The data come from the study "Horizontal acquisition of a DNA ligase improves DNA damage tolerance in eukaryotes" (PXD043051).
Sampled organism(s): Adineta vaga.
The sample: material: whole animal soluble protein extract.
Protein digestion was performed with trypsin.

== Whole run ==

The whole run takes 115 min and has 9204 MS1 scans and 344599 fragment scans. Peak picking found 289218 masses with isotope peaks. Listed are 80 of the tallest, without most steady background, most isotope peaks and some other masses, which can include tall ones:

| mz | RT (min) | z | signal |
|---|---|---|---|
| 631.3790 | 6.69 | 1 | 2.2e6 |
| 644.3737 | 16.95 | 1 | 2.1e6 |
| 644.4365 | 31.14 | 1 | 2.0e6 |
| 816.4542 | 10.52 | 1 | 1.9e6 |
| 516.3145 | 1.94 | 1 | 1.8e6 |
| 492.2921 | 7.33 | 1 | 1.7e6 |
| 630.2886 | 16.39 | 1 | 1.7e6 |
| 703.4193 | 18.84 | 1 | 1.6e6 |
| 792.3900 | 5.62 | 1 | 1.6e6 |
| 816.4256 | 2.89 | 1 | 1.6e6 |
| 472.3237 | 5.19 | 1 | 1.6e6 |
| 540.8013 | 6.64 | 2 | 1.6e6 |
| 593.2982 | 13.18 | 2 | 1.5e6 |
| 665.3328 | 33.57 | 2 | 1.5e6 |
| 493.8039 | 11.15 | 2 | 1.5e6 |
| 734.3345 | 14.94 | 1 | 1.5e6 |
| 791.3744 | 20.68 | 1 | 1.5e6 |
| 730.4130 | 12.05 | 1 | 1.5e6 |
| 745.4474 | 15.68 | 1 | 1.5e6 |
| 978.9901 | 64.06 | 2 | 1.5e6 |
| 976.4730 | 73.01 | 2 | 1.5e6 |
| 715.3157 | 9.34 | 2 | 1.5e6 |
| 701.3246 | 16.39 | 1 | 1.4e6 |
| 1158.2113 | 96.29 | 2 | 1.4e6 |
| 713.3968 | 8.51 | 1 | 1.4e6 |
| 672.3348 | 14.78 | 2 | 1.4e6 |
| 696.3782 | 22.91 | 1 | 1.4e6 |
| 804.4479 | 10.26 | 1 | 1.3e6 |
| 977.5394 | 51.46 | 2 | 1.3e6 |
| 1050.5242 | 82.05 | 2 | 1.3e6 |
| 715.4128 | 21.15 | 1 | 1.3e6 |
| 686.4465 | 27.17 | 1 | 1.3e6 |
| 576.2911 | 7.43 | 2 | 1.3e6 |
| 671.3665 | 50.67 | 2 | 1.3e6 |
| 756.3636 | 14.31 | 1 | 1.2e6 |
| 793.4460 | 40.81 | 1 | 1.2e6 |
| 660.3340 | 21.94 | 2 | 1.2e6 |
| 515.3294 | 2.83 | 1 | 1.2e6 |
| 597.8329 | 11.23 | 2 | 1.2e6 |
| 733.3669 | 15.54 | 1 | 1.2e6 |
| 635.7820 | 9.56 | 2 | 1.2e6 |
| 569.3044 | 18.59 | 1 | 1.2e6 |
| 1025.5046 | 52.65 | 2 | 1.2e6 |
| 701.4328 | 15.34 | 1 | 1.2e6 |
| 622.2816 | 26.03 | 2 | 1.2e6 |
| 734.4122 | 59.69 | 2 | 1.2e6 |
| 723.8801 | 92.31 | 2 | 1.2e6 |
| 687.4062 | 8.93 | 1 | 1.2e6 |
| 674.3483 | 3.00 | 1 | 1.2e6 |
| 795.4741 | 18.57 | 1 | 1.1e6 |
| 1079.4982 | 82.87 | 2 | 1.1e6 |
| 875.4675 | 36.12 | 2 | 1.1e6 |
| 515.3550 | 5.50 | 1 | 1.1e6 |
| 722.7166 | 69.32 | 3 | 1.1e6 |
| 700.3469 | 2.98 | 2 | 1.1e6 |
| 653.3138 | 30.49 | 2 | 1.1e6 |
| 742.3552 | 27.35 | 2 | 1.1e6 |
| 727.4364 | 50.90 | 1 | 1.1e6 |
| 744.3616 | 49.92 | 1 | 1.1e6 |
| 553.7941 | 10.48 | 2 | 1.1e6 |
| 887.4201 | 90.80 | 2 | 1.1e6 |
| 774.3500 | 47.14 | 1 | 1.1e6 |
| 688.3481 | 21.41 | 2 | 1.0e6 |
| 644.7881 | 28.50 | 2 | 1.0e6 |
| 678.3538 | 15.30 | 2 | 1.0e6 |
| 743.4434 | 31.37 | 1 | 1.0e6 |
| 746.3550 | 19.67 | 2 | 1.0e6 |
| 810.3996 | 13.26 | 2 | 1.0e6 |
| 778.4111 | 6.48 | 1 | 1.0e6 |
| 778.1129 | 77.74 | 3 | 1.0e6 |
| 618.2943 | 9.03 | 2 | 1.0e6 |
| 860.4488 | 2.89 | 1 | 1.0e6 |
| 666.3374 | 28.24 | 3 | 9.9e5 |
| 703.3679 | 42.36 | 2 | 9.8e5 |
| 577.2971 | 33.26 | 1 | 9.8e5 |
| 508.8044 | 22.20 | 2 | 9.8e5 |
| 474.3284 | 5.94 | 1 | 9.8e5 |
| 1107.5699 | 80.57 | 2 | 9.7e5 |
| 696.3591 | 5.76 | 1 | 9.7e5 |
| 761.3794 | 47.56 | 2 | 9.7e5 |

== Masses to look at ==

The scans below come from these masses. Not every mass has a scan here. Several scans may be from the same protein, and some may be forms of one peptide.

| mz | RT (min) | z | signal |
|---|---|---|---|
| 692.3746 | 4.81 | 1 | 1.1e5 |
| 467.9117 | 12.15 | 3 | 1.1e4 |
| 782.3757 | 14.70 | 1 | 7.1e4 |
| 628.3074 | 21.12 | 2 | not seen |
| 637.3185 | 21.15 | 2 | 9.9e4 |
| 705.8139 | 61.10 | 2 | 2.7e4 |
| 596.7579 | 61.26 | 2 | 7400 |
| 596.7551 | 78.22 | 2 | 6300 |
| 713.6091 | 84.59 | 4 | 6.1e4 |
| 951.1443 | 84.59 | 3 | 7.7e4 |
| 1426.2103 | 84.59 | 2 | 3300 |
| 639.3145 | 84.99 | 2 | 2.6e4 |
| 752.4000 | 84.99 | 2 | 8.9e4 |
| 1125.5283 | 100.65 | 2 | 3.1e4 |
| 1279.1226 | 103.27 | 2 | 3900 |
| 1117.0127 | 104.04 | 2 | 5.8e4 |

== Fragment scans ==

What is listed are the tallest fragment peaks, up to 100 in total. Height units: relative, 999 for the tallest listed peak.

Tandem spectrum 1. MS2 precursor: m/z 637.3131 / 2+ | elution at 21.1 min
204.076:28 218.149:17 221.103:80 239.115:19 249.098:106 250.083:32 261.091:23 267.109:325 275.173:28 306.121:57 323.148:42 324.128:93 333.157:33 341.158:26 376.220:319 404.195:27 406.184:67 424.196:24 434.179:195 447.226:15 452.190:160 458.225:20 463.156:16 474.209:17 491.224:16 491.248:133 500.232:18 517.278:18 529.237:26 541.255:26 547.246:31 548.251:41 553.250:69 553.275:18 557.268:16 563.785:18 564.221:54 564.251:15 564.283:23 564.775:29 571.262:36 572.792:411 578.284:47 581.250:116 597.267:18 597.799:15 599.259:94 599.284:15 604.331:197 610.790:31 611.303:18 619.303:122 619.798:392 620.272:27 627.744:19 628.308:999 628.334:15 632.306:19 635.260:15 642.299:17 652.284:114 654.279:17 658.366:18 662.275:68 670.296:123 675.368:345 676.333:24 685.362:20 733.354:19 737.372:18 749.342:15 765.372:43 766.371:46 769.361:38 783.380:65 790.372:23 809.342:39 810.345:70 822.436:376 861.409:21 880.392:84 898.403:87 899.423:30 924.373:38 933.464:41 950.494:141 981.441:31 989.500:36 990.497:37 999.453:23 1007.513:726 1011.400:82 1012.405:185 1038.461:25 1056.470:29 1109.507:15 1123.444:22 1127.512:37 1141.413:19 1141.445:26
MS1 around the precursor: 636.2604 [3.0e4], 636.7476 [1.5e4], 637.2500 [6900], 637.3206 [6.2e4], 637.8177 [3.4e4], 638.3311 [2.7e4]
Candidate peptides:
* EHGQFALDTGAK (near certain, 99%)
From: Aminopeptidase (XAT740_LOCUS37109, A0A815PX16, Adineta ricciae)
Identified fragments:
218.149 → y2
275.173 → y3
376.220 → y4
491.248 → y5
604.331 → y6
675.368 → y7
822.436 → y8
950.494 → y9
1007.513 → y10
572.792 → y11++
267.109 → b2
324.128 → b3
452.190 → b4
599.259 → b5
670.296 → b6
783.380 → b7
898.403 → b8
999.453 → b9
500.232 → b9++
1056.470 → b10
1127.512 → b11
933.464 → y9-NH3
989.500 → y10-H2O
990.497 → y10-NH3
563.785 → y11-H2O++
564.283 → y11-NH3++
249.098 → b2-H2O
306.121 → b3-H2O
434.179 → b4-H2O
581.250 → b5-H2O
652.284 → b6-H2O
765.372 → b7-H2O
880.392 → b8-H2O
981.441 → b9-H2O
491.224 → b9-H2O++
1038.461 → b10-H2O
1109.507 → b11-H2O
239.115 → a2
424.196 → a4
571.262 → a5
642.299 → a6
628.308 → prec-H2O++
323.148 → internal HGQ
333.157 → internal GQF
404.195 → internal GQFA
447.226 → internal FALD
Looks chimeric with: MESDFDENER (2+, m/z 636.25): b2 261.091, y4 547.246, y5 662.275, y6 809.342, y7 924.373, y8 1011.400

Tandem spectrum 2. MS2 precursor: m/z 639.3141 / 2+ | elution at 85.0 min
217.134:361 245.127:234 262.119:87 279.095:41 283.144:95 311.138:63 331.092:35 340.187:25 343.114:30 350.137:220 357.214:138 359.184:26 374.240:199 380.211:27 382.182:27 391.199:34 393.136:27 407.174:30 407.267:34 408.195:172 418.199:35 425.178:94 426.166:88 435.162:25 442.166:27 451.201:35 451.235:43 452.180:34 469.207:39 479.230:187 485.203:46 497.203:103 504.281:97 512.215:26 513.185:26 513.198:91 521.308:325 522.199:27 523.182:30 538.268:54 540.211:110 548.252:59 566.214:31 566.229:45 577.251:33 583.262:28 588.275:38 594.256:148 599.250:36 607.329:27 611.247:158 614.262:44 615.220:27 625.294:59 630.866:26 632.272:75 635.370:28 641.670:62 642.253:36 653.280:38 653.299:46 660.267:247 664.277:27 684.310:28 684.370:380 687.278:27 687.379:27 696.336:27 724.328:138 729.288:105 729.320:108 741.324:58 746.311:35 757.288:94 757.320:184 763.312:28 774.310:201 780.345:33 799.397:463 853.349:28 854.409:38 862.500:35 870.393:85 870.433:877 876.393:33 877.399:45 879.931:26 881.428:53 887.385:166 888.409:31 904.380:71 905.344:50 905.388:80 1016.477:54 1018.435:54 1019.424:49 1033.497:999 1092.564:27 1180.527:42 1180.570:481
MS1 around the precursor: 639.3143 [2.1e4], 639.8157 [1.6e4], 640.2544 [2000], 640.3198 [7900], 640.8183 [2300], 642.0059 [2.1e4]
Candidate peptides:
* PFYADYFNIK (near certain, 99%)
From: Aminopeptidase (XAT740_LOCUS37109, A0A815PX16, Adineta ricciae)
Identified fragments:
374.240 → y3
521.308 → y4
684.370 → y5
799.397 → y6
870.433 → y7
1033.497 → y8
1180.570 → y9
245.127 → b2
408.195 → b3
479.230 → b4
594.256 → b5
757.320 → b6
904.380 → b7
1018.435 → b8
357.214 → y3-NH3
504.281 → y4-NH3
391.199 → y6-H2O++
1016.477 → y8-NH3
217.134 → a2
451.235 → a4
729.320 → a6
876.393 → a7
262.119 → internal FN
279.095 → internal DY
283.144 → internal FY-CO
311.138 → internal FY
350.137 → internal YAD
425.178 → internal YFN
426.166 → internal DYF
497.203 → internal FYAD
513.198 → internal YADY
538.268 → internal YFNI
540.211 → internal DYFN
905.388 → b7 M+1

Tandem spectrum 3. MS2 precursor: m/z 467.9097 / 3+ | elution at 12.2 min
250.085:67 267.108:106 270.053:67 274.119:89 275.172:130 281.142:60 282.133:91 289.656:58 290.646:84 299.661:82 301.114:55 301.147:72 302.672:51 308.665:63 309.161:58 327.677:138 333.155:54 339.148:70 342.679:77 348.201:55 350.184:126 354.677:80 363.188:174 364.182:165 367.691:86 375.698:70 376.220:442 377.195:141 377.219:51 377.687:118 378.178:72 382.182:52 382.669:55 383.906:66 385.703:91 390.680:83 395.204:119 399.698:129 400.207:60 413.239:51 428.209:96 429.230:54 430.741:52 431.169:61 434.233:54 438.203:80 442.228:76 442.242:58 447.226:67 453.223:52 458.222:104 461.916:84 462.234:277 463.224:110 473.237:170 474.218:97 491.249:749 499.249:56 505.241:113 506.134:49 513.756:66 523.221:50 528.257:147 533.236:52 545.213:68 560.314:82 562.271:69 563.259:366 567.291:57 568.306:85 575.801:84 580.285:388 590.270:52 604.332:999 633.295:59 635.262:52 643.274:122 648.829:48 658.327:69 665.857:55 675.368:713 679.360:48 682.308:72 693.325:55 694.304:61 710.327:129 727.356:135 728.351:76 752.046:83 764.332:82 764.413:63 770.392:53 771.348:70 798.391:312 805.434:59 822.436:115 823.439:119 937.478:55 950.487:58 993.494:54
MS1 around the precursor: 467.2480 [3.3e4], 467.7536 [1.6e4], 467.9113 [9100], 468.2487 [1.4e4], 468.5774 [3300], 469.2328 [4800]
Against scan 1, this peptide measures about 128.10 Da heavier. The peaks in common include scan 1's y3, y4, y5, y6, y7, y8 and y9. Shifted by that mass: that scan's b2 to 395.204 (b3 here), b4 to 580.285 (b5 here), b5 to 727.356 (b6 here), b6 to 798.391 (b7 here).
Candidate peptides:
* KEHGQFALDTGAK (near certain, 99%)
From: Aminopeptidase (XAT740_LOCUS37109, A0A815PX16, Adineta ricciae)
Identified fragments:
275.172 → y3
376.220 → y4
491.249 → y5
604.332 → y6
302.672 → y6++
675.368 → y7
822.436 → y8
950.487 → y9
395.204 → b3
580.285 → b5
290.646 → b5++
727.356 → b6
364.182 → b6++
798.391 → b7
399.698 → b7++
513.756 → b9++
473.237 → y5-H2O
474.218 → y5-NH3
377.195 → b3-H2O
378.178 → b3-NH3
562.271 → b5-H2O
563.259 → b5-NH3
282.133 → b5-NH3++
710.327 → b6-NH3
505.241 → b9-NH3++
770.392 → a7
462.234 → prec-NH3+++
267.108 → internal EH
333.155 → internal GQF
447.226 → internal FALD
823.439 → y8 M+1

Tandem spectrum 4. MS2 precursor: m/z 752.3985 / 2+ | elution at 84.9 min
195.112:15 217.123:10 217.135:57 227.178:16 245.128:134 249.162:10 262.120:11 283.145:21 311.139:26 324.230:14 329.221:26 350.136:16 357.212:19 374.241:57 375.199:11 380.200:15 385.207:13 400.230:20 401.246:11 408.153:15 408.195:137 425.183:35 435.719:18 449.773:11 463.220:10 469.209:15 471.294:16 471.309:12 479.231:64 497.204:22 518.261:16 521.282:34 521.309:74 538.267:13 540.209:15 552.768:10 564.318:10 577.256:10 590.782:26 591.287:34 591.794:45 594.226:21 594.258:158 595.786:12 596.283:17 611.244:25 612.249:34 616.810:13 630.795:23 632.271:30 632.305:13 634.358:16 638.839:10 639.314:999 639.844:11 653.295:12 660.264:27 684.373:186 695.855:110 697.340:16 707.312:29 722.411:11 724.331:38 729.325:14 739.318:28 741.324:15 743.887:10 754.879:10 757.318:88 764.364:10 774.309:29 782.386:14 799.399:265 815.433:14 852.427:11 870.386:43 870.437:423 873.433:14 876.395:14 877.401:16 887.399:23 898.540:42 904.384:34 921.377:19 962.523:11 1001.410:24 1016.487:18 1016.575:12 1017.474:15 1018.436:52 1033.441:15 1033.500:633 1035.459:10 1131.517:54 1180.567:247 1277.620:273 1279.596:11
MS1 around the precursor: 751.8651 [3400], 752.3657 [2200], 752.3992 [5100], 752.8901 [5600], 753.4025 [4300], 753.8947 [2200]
Relative to scan 2, this peptide measures about 226.17 Da heavier. The two peak together, so the shorter may have broken off the longer in the ion source. The peaks in common include that scan's y3, y4, y5, y6, y7, y8 and y9. Moved by the same mass: that scan's b2 to 471.294 (b4 here), b3 to 634.358 (b5 here).
Candidate peptides:
* ILPFYADYFNIK (near certain, 99%)
From: Aminopeptidase (XAT740_LOCUS37109, A0A815PX16, Adineta ricciae)
Identified fragments:
374.241 → y3
521.309 → y4
684.373 → y5
799.399 → y6
870.437 → y7
435.719 → y7++
1033.500 → y8
1180.567 → y9
590.782 → y9++
1277.620 → y10
639.314 → y10++
695.855 → y11++
227.178 → b2
324.230 → b3
471.294 → b4
634.358 → b5
357.212 → y3-NH3
852.427 → y7-H2O
630.795 → y10-NH3++
743.887 → prec-NH3++
217.135 → internal PF-CO
245.128 → internal PF
262.120 → internal FN
283.145 → internal FY-CO
311.139 → internal FY
350.136 → internal YAD
408.195 → internal PFY
425.183 → internal YFN
479.231 → internal PFYA
497.204 → internal FYAD
538.267 → internal YFNI
540.209 → internal DYFN
594.258 → internal PFYAD
757.318 → internal PFYADY
591.287 → y9++ M+1
591.794 → y9++ M+2

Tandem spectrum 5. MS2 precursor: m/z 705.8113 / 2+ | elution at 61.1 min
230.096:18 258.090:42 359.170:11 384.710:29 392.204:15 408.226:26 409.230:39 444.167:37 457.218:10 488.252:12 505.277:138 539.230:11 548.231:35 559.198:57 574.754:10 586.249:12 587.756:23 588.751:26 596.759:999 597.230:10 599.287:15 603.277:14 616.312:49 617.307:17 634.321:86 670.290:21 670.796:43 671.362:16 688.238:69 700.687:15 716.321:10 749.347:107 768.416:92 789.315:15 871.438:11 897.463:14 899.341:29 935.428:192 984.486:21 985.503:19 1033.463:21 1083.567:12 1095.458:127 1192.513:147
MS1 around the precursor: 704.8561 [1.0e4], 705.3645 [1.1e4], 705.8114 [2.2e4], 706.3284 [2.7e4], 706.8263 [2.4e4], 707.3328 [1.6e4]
Candidate peptides:
* AFPC(cam)WDEPNFK (near certain, 99%)
From: Aminopeptidase (XAT740_LOCUS37109, A0A815PX16, Adineta ricciae)
Identified fragments:
408.226 → y3
505.277 → y4
634.321 → y5
749.347 → y6
935.428 → y7
1095.458 → y8
548.231 → y8++
1192.513 → y9
596.759 → y9++
670.290 → y10++
488.252 → y4-NH3
616.312 → y5-H2O
539.230 → y8-H2O++
587.756 → y9-H2O++
230.096 → internal PC(cam)-CO
258.090 → internal PC(cam)
359.170 → internal PNF
444.167 → internal PC(cam)W
559.198 → internal PC(cam)WD
688.238 → internal PC(cam)WDE

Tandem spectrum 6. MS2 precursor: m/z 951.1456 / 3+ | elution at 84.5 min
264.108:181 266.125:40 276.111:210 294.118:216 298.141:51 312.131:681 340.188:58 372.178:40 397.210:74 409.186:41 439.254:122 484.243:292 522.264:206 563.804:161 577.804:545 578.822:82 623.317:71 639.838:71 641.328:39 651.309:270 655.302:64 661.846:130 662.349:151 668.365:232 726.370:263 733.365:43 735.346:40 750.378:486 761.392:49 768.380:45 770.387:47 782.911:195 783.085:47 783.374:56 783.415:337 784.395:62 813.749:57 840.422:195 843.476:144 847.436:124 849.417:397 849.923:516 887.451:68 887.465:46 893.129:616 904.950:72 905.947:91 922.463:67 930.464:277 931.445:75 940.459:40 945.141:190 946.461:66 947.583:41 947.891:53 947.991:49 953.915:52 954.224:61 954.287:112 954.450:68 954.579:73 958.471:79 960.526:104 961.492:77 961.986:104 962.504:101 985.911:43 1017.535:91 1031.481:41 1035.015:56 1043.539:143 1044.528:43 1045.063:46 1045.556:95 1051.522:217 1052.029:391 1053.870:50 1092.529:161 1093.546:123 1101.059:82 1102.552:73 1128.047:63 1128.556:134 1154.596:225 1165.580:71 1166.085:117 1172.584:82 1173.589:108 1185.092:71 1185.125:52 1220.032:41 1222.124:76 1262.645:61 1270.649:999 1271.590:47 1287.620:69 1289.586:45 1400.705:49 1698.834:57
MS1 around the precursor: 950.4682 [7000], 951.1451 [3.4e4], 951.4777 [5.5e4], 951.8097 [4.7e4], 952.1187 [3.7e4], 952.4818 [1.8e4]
Candidate peptides:
* SSHPIEVPIGHPAEIDEIFDAISYSK (near certain, 99%)
From: Aminopeptidase (XAT740_LOCUS37109, A0A815PX16, Adineta ricciae)
Identified fragments:
397.210 → y3
484.243 → y4
668.365 → y6
783.374 → y7
930.464 → y8
1043.539 → y9
1172.584 → y10
1287.620 → y11
1400.705 → y12
849.417 → y15++
946.461 → y17++
1051.522 → y19++
1101.059 → y20++
1165.580 → y21++
1222.124 → y22++
1270.649 → y23++
312.131 → b3
409.186 → b4
522.264 → b5
651.309 → b6
750.378 → b7
847.436 → b8
960.526 → b9
1017.535 → b10
1154.596 → b11
577.804 → b11++
661.846 → b13++
726.370 → b14++
782.911 → b15++
840.422 → b16++
904.950 → b17++
961.492 → b18++
1035.015 → b19++
1092.529 → b20++
1128.047 → b21++
294.118 → b3-H2O
623.317 → a6
945.141 → prec-H2O+++
298.141 → internal PAE
340.188 → internal PIE
439.254 → internal PIEV
662.349 → b13++ M+1
783.415 → b15++ M+1
849.923 → y15++ M+1
961.986 → b18++ M+1
1052.029 → y19++ M+1
1128.556 → b21++ M+1
1166.085 → y21++ M+1
1173.589 → y10 M+1

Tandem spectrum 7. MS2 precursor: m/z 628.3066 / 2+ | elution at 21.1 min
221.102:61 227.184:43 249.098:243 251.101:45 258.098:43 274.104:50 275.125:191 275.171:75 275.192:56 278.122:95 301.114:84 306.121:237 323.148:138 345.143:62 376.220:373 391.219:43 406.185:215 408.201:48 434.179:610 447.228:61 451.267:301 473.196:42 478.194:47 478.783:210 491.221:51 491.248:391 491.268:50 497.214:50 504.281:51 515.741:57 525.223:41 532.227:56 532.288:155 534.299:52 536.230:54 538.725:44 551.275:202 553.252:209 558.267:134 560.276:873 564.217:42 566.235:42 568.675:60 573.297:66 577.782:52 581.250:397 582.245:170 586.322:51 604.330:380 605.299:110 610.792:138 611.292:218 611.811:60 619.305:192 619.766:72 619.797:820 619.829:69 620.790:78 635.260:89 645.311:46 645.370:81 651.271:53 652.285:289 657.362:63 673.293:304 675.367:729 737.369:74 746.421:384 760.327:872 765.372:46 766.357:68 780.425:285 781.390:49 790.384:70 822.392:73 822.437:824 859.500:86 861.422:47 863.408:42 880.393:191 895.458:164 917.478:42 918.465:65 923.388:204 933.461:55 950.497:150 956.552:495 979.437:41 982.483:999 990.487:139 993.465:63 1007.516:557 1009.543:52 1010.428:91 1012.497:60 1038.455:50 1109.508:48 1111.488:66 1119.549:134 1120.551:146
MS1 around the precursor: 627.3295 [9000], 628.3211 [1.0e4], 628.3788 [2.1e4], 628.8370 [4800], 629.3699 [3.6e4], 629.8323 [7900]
Relative to scan 1, this peptide measures about 18.01 Da lighter. Recurring here: that scan's y3, y4, y5, y6, y7, y8, y9 and y10. Shifted by that mass: scan 1's b2 to 249.098, b3 to 306.121, b4 to 434.179, b5 to 581.250, b6 to 652.285.
Candidate peptides:
* (pyro)-EHGQFALDTGAK (likely, 75%)
* anything else (long shot, 25%)
From: Aminopeptidase (XAT740_LOCUS37109, A0A815PX16, Adineta ricciae), if the peptide is right
Identified fragments:
275.171 → y3
376.220 → y4
491.248 → y5
604.330 → y6
675.367 → y7
822.437 → y8
950.497 → y9
1007.516 → y10
249.098 → b2
306.121 → b3
434.179 → b4
581.250 → b5
652.285 → b6
765.372 → b7
880.393 → b8
491.221 → b9++
1038.455 → b10
1109.508 → b11
586.322 → y6-H2O
657.362 → y7-H2O
933.461 → y9-NH3
990.487 → y10-NH3
564.217 → b5-NH3
635.260 → b6-NH3
221.102 → a2
278.122 → a3
406.185 → a4
553.252 → a5
619.305 → prec-H2O++
619.797 → prec-NH3++
274.104 → internal DTG
323.148 → internal HGQ
345.143 → internal DTGA
447.228 → internal FALD

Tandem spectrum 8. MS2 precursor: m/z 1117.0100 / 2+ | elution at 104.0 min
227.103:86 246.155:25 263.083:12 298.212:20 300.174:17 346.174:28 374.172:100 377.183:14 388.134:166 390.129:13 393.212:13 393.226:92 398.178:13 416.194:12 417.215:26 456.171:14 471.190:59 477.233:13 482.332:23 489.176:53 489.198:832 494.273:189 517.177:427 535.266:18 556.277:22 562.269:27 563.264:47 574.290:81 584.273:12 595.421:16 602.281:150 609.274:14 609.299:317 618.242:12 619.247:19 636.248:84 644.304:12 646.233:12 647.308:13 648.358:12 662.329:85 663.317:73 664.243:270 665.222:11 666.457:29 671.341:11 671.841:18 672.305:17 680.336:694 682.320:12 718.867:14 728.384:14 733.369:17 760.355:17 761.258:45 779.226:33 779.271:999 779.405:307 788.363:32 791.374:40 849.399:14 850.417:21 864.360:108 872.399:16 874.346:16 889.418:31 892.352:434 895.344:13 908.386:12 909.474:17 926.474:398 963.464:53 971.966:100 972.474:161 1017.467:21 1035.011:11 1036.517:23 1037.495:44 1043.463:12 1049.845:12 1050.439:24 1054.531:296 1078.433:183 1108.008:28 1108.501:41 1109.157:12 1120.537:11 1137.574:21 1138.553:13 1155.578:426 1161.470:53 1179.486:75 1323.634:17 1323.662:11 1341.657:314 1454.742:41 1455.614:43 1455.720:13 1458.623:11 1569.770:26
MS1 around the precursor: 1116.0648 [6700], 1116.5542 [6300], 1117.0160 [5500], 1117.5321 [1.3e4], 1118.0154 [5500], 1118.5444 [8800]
Candidate peptides:
* C(pyrocam)FPEFDIWTQFVADTFAR (likely, 75%)
* anything else (long shot, 25%)
From: Aminopeptidase (XAT740_LOCUS37109, A0A815PX16, Adineta ricciae), if the peptide is right
Identified fragments:
246.155 → y2
393.226 → y3
494.273 → y4
609.299 → y5
680.336 → y6
779.405 → y7
926.474 → y8
1054.531 → y9
1155.578 → y10
1341.657 → y11
1454.742 → y12
1569.770 → y13
971.966 → y16++
388.134 → b3
517.177 → b4
664.243 → b5
779.271 → b6
892.352 → b7
1078.433 → b8
1179.486 → b9
662.329 → y6-H2O
1036.517 → y9-H2O
1137.574 → y10-H2O
1138.553 → y10-NH3
718.867 → y12-H2O++
850.417 → y14-NH3++
963.464 → y16-NH3++
646.233 → b5-H2O
761.258 → b6-H2O
874.346 → b7-H2O
1161.470 → b9-H2O
263.083 → a2
636.248 → a5
864.360 → a7
1050.439 → a8
1108.008 → prec-H2O++
1108.501 → prec-NH3++
227.103 → internal PE
374.172 → internal FPE
377.183 → internal TQF
416.194 → internal WTQ
489.198 → internal PEFD
562.269 → internal FDIW
563.264 → internal WTQF
602.281 → internal PEFDI
788.363 → internal PEFDIW
972.474 → y16++ M+1

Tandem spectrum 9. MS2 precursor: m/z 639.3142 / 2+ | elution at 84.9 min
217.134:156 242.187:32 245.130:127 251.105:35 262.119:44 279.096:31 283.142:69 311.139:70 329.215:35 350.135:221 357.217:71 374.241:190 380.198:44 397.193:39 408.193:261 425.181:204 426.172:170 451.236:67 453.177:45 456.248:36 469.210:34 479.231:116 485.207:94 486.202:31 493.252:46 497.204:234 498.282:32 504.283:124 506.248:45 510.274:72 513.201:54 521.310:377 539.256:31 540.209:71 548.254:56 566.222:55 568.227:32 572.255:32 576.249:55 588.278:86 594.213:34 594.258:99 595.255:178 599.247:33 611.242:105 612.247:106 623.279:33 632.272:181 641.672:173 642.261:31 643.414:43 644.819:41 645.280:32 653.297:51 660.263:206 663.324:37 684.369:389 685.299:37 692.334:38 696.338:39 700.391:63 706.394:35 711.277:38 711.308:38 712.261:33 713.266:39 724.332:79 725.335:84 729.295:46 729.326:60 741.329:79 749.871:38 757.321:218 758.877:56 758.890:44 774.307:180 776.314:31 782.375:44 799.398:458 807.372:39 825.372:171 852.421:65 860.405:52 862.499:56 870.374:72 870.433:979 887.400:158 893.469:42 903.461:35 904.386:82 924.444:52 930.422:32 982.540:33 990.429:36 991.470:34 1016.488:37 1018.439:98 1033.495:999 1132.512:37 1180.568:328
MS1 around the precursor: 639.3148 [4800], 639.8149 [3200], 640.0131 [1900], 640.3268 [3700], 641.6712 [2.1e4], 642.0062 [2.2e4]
The same precursor as scan 2 and at about the same time. Recurring here: scan 2's b8, y3, y4, y5, y6, y7, y8 and y9.
Candidate peptides:
* PFYADYFNIK (near certain, 99%)
From: Aminopeptidase (XAT740_LOCUS37109, A0A815PX16, Adineta ricciae)
Identified fragments:
374.241 → y3
521.310 → y4
684.369 → y5
799.398 → y6
870.433 → y7
1033.495 → y8
1180.568 → y9
245.130 → b2
408.193 → b3
479.231 → b4
594.258 → b5
757.321 → b6
904.386 → b7
1018.439 → b8
242.187 → y2-H2O
357.217 → y3-NH3
504.283 → y4-NH3
782.375 → y6-NH3
852.421 → y7-H2O
1016.488 → y8-NH3
576.249 → b5-H2O
217.134 → a2
380.198 → a3
451.236 → a4
729.326 → a6
251.105 → internal DY-CO
262.119 → internal FN
279.096 → internal DY
283.142 → internal FY-CO
311.139 → internal FY
350.135 → internal YAD
425.181 → internal YFN
497.204 → internal FYAD
513.201 → internal YADY
540.209 → internal DYFN

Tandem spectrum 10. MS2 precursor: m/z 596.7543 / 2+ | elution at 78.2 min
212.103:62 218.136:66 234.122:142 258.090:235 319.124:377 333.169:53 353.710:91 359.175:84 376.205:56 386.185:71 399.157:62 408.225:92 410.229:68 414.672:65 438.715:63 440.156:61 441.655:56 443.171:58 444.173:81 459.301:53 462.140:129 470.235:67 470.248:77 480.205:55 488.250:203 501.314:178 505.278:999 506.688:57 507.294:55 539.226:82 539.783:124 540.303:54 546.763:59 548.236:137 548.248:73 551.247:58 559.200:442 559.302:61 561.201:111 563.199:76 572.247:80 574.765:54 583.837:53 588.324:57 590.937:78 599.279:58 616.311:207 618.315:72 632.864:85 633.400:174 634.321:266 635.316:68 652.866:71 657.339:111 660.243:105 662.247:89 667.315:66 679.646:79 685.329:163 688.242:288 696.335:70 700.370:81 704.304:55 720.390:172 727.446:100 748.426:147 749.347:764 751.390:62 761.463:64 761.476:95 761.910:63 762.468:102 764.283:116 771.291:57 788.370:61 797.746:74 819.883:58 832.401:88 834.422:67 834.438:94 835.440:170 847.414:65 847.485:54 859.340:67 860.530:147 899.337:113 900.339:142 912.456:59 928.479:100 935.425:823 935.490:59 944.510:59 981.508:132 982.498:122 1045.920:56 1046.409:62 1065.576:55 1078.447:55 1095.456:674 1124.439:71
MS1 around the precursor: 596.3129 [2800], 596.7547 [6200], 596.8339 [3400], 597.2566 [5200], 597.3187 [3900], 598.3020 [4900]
Compared with scan 5, this peptide measures about 218.11 Da lighter. The peaks in common include that scan's y3, y4, y5, y6, y7, y8 and y8++.
Candidate peptides:
* PC(cam)WDEPNFK (near certain, 99%)
From: Aminopeptidase (XAT740_LOCUS37109, A0A815PX16, Adineta ricciae)
Identified fragments:
408.225 → y3
505.278 → y4
634.321 → y5
749.347 → y6
935.425 → y7
1095.456 → y8
548.236 → y8++
258.090 → b2
444.173 → b3
559.200 → b4
688.242 → b5
899.337 → b7
1046.409 → b8
488.250 → y4-NH3
616.311 → y5-H2O
1078.447 → y8-NH3
539.226 → y8-H2O++
660.243 → a5
212.103 → internal PN
359.175 → internal PNF

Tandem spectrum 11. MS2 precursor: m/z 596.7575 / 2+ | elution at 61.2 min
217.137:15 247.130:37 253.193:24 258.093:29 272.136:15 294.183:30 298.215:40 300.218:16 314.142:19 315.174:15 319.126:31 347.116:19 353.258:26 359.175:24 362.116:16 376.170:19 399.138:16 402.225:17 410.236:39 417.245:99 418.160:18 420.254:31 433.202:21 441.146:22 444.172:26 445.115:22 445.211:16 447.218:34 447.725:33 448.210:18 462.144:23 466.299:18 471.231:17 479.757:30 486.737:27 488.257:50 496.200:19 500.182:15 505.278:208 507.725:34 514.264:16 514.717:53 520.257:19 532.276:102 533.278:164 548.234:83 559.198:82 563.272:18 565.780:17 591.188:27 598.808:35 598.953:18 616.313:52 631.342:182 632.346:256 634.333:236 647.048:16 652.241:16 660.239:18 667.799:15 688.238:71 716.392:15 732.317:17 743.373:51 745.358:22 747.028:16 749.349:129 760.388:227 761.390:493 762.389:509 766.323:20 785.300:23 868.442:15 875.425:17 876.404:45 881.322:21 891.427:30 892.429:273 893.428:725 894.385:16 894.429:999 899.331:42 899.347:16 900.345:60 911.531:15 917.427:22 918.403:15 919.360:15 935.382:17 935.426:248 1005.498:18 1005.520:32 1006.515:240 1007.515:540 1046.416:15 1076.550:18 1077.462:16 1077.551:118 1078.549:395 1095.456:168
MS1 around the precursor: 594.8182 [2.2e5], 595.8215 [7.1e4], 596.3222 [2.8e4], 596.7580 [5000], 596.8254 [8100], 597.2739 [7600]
Same precursor as scan 10, but 17 min earlier. Shared peaks include that scan's b5, b7, b8, y4, y6, y7, y8 and y8++.
Candidate peptides:
* PC(cam)WDEPNFK (near certain, 99%)
From: Aminopeptidase (XAT740_LOCUS37109, A0A815PX16, Adineta ricciae)
Identified fragments:
294.183 → y2
505.278 → y4
749.349 → y6
935.426 → y7
1095.456 → y8
548.234 → y8++
258.093 → b2
444.172 → b3
559.198 → b4
688.238 → b5
785.300 → b6
899.331 → b7
1046.416 → b8
488.257 → y4-NH3
616.313 → y5-H2O
732.317 → y6-NH3
917.427 → y7-H2O
918.403 → y7-NH3
1077.462 → y8-H2O
881.322 → b7-H2O

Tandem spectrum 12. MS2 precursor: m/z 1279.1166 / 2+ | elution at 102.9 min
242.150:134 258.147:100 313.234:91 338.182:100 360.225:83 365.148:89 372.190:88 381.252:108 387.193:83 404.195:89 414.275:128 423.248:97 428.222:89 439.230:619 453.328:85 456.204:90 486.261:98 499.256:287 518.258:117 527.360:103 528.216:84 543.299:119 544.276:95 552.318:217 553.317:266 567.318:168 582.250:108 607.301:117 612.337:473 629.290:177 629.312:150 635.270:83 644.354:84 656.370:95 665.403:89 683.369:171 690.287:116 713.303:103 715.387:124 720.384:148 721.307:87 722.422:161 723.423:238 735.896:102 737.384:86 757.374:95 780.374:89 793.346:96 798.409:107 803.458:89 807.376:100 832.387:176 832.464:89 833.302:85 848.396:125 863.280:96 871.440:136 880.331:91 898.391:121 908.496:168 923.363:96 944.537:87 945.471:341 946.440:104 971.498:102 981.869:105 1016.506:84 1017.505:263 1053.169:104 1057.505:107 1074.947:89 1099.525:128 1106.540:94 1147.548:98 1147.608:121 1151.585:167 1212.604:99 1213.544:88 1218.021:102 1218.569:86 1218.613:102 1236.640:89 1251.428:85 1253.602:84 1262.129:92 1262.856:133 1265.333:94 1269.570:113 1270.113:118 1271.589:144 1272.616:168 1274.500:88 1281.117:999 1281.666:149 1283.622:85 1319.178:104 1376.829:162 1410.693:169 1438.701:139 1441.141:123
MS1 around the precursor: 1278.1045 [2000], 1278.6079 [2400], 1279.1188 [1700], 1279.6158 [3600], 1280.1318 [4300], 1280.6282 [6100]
Candidate peptides:
* ADQIAIADFAMGAMENWGLITYR (near certain, 99%)
From: Aminopeptidase (XAT740_LOCUS37109, A0A815PX16, Adineta ricciae)
Identified fragments:
338.182 → y2
439.230 → y3
552.318 → y4
665.403 → y5
722.422 → y6
908.496 → y7
1151.585 → y9
1410.693 → y12
428.222 → b4
499.256 → b5
612.337 → b6
683.369 → b7
798.409 → b8
945.471 → b9
1016.506 → b10
1147.548 → b11
780.374 → b8-H2O
1270.113 → prec-H2O++

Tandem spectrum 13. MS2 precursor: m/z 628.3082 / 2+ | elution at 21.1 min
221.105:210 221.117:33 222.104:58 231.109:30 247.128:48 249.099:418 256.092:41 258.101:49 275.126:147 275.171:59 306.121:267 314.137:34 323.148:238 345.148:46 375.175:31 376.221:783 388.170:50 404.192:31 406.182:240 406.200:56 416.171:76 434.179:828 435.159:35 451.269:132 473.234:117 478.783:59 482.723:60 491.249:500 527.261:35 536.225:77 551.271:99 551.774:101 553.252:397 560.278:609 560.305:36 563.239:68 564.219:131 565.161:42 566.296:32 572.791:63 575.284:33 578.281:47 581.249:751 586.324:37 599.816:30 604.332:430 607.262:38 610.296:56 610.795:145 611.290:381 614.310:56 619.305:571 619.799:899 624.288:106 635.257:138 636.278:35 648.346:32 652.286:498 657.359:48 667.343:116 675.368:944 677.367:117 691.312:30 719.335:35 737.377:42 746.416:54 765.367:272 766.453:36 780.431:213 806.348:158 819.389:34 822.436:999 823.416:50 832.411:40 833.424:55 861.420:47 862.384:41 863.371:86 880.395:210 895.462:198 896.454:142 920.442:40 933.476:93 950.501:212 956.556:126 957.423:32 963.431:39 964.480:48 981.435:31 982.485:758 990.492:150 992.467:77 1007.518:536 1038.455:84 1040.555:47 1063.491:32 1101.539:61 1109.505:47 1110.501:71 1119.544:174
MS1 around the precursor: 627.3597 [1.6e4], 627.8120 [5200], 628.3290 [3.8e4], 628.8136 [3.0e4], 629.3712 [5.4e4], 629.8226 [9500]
Compared with scan 1, the neutral mass is about 18.01 Da lighter. The peaks in common include that scan's y4, y5, y6, y7, y8, y9, y10 and y11++. Moved by the same mass: that scan's b2 to 249.099, b3 to 306.121, b4 to 434.179, b5 to 581.249, b6 to 652.286.
Candidate peptides:
* (pyro)-EHGQFALDTGAK (very likely, 90%)
From: Aminopeptidase (XAT740_LOCUS37109, A0A815PX16, Adineta ricciae)
Identified fragments:
275.171 → y3
376.221 → y4
491.249 → y5
604.332 → y6
675.368 → y7
822.436 → y8
950.501 → y9
1007.518 → y10
572.791 → y11++
249.099 → b2
306.121 → b3
434.179 → b4
581.249 → b5
652.286 → b6
765.367 → b7
880.395 → b8
981.435 → b9
1038.455 → b10
1109.505 → b11
473.234 → y5-H2O
586.324 → y6-H2O
657.359 → y7-H2O
933.476 → y9-NH3
990.492 → y10-NH3
416.171 → b4-H2O
563.239 → b5-H2O
564.219 → b5-NH3
635.257 → b6-NH3
862.384 → b8-H2O
863.371 → b8-NH3
963.431 → b9-H2O
221.105 → a2
406.182 → a4
553.252 → a5
624.288 → a6
737.377 → a7
619.305 → prec-H2O++
619.799 → prec-NH3++
323.148 → internal HGQ
404.192 → internal GQFA

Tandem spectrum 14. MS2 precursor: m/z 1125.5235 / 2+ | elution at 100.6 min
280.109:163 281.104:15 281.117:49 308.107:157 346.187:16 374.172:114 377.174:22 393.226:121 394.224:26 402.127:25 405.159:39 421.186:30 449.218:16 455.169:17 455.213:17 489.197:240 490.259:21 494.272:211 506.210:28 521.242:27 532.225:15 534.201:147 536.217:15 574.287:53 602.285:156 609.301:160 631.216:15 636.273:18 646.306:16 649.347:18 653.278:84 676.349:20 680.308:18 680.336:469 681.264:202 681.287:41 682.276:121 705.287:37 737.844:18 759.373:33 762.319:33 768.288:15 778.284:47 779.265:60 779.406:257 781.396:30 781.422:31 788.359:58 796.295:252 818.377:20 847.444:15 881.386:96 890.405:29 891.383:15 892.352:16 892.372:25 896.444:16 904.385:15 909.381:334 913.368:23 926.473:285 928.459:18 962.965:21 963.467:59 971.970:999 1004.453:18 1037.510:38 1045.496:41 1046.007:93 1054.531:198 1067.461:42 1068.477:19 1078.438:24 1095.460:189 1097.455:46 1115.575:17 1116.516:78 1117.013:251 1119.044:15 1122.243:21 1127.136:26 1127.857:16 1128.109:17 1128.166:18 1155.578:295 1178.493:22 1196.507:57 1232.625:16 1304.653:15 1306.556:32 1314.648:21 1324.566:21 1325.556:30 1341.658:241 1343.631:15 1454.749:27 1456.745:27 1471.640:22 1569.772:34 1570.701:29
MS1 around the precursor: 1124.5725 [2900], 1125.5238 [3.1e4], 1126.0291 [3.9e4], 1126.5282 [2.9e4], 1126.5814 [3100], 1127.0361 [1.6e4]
Candidate peptides:
* C(cam)FPEFDIWTQFVADTFAR (near certain, 99%)
From: Aminopeptidase (XAT740_LOCUS37109, A0A815PX16, Adineta ricciae)
Identified fragments:
393.226 → y3
494.272 → y4
609.301 → y5
680.336 → y6
779.406 → y7
926.473 → y8
1054.531 → y9
1155.578 → y10
1341.658 → y11
1454.749 → y12
1569.772 → y13
971.970 → y16++
1045.496 → y17++
308.107 → b2
405.159 → b3
534.201 → b4
681.264 → b5
796.295 → b6
909.381 → b7
1095.460 → b8
1196.507 → b9
1324.566 → b10
1471.640 → b11
1570.701 → b12
1037.510 → y9-NH3
962.965 → y16-H2O++
778.284 → b6-H2O
1178.493 → b9-H2O
1306.556 → b10-H2O
280.109 → a2
506.210 → a4
653.278 → a5
881.386 → a7
1067.461 → a8
1116.516 → prec-H2O++
1117.013 → prec-NH3++
374.172 → internal FPE
489.197 → internal PEFD
521.242 → internal FPEF
602.285 → internal PEFDI
788.359 → internal PEFDIW
1046.007 → y17++ M+1

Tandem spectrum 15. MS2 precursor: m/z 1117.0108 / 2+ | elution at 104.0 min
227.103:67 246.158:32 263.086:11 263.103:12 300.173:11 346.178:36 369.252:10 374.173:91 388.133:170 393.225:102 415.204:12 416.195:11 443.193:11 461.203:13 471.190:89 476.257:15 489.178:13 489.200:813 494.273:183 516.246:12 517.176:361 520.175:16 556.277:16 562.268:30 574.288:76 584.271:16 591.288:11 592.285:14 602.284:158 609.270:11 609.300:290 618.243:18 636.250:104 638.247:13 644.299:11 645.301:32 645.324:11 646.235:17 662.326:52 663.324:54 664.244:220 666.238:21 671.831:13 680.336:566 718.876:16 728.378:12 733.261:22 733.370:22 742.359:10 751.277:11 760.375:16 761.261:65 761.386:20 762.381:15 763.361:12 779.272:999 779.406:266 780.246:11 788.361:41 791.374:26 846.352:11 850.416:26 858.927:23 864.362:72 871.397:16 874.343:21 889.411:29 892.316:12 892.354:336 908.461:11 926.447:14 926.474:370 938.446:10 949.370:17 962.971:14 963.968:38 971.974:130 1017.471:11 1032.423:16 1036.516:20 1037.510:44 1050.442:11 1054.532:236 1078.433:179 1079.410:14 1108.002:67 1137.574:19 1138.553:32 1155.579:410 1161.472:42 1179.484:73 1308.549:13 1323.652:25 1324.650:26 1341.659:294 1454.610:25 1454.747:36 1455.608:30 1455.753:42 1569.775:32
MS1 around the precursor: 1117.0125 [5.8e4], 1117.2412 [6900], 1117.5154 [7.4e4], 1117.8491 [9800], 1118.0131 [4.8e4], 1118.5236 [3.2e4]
Relative to scan 14, this peptide measures about 17.03 Da lighter. The peaks in common include scan 14's y7, y8, y9, y10, y11, y12, y13 and y16++. Moved by the same mass: that scan's b3 to 388.133, b4 to 517.176, b5 to 664.244, b6 to 779.272, b7 to 892.354.
Candidate peptides:
* C(pyrocam)FPEFDIWTQFVADTFAR (likely, 75%)
* anything else (long shot, 25%)
From: Aminopeptidase (XAT740_LOCUS37109, A0A815PX16, Adineta ricciae), if the peptide is right
Identified fragments:
246.158 → y2
393.225 → y3
494.273 → y4
609.300 → y5
680.336 → y6
779.406 → y7
926.474 → y8
1054.532 → y9
1155.579 → y10
1341.659 → y11
1454.747 → y12
1569.775 → y13
858.927 → y14++
971.974 → y16++
388.133 → b3
517.176 → b4
664.244 → b5
779.272 → b6
892.354 → b7
1078.433 → b8
1179.484 → b9
1454.610 → b11
591.288 → y5-H2O
662.326 → y6-H2O
762.381 → y7-NH3
908.461 → y8-H2O
1036.516 → y9-H2O
1037.510 → y9-NH3
1137.574 → y10-H2O
1138.553 → y10-NH3
1323.652 → y11-H2O
718.876 → y12-H2O++
850.416 → y14-NH3++
962.971 → y16-H2O++
646.235 → b5-H2O
761.261 → b6-H2O
874.343 → b7-H2O
1161.472 → b9-H2O
263.086 → a2
489.178 → a4
636.250 → a5
751.277 → a6
864.362 → a7
1050.442 → a8
1108.002 → prec-H2O++
227.103 → internal PE
263.103 → internal FD
300.173 → internal IW
374.173 → internal FPE
416.195 → internal WTQ
489.200 → internal PEFD
516.246 → internal DIWT
562.268 → internal FDIW
602.284 → internal PEFDI
788.361 → internal PEFDIW
1324.650 → y11-H2O M+1
1455.608 → b11 M+1
1455.753 → y12 M+1

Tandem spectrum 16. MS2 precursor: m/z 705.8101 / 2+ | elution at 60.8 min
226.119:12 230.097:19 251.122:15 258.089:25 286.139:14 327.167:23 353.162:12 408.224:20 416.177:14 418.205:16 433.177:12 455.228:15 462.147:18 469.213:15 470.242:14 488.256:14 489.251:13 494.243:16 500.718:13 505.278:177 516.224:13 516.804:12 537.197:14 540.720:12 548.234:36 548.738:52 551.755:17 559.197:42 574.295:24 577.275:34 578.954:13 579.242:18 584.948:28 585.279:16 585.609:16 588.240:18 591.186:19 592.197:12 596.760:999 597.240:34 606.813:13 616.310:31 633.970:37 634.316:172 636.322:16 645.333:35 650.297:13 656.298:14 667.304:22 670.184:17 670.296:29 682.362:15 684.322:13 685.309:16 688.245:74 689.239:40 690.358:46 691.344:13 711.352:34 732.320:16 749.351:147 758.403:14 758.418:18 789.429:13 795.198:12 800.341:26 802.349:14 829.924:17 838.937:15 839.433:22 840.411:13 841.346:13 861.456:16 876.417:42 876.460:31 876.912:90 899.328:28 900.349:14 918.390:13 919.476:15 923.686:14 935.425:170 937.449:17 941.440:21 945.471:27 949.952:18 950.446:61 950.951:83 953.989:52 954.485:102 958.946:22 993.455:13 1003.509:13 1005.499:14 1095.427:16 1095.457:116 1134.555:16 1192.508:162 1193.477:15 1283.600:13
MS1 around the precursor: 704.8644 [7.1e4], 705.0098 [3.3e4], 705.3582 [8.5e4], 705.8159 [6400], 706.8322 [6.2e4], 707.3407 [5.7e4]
The same precursor as scan 5 and at about the same time. The peaks in common include scan 5's y5, y6, y7, y8, y8++, y9, y9++ and y10++.
Candidate peptides:
* AFPC(cam)WDEPNFK (near certain, 99%)
From: Aminopeptidase (XAT740_LOCUS37109, A0A815PX16, Adineta ricciae)
Identified fragments:
408.224 → y3
505.278 → y4
634.316 → y5
749.351 → y6
935.425 → y7
1095.457 → y8
548.234 → y8++
1192.508 → y9
596.760 → y9++
670.296 → y10++
488.256 → y4-NH3
616.310 → y5-H2O
732.320 → y6-NH3
918.390 → y7-NH3
588.240 → y9-NH3++
230.097 → internal PC(cam)-CO
258.089 → internal PC(cam)
462.147 → internal C(cam)WD
559.197 → internal PC(cam)WD
591.186 → internal C(cam)WDE
688.245 → internal PC(cam)WDE

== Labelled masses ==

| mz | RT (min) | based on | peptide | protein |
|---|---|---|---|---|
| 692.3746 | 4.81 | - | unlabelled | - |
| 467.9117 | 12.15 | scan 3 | KEHGQFALDTGAK | Aminopeptidase (A0A815PX16) |
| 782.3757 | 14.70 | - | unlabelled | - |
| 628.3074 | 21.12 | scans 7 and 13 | (pyro)-EHGQFALDTGAK | Aminopeptidase (A0A815PX16) |
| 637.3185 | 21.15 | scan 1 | EHGQFALDTGAK | Aminopeptidase (A0A815PX16) |
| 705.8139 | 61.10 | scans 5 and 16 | AFPC(cam)WDEPNFK | Aminopeptidase (A0A815PX16) |
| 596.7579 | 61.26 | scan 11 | PC(cam)WDEPNFK | Aminopeptidase (A0A815PX16) |
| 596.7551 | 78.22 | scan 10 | PC(cam)WDEPNFK | Aminopeptidase (A0A815PX16) |
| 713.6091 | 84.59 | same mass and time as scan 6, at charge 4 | SSHPIEVPIGHPAEIDEIFDAISYSK | Aminopeptidase (A0A815PX16) |
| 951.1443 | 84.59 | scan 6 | SSHPIEVPIGHPAEIDEIFDAISYSK | Aminopeptidase (A0A815PX16) |
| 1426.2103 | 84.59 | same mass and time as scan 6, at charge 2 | SSHPIEVPIGHPAEIDEIFDAISYSK | Aminopeptidase (A0A815PX16) |
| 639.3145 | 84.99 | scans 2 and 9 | PFYADYFNIK | Aminopeptidase (A0A815PX16) |
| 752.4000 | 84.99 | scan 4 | ILPFYADYFNIK | Aminopeptidase (A0A815PX16) |
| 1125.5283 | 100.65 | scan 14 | C(cam)FPEFDIWTQFVADTFAR | Aminopeptidase (A0A815PX16) |
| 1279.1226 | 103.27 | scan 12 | ADQIAIADFAMGAMENWGLITYR | Aminopeptidase (A0A815PX16) |
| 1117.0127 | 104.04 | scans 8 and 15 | C(pyrocam)FPEFDIWTQFVADTFAR (uncertain) | Aminopeptidase (A0A815PX16), if the peptide is right |

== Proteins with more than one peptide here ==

- Scans 1, 2, 3, 4, 5, 6, 9, 10, 11, 12, 13, 14 and 16: 9 peptides of Aminopeptidase (XAT740_LOCUS37109, A0A815PX16, Adineta ricciae). These scans cover residues 149-159, 237-261, 267-289, 351-368 and 377-402 of its 874 residues. Scans 7, 8 and 15 may belong here too.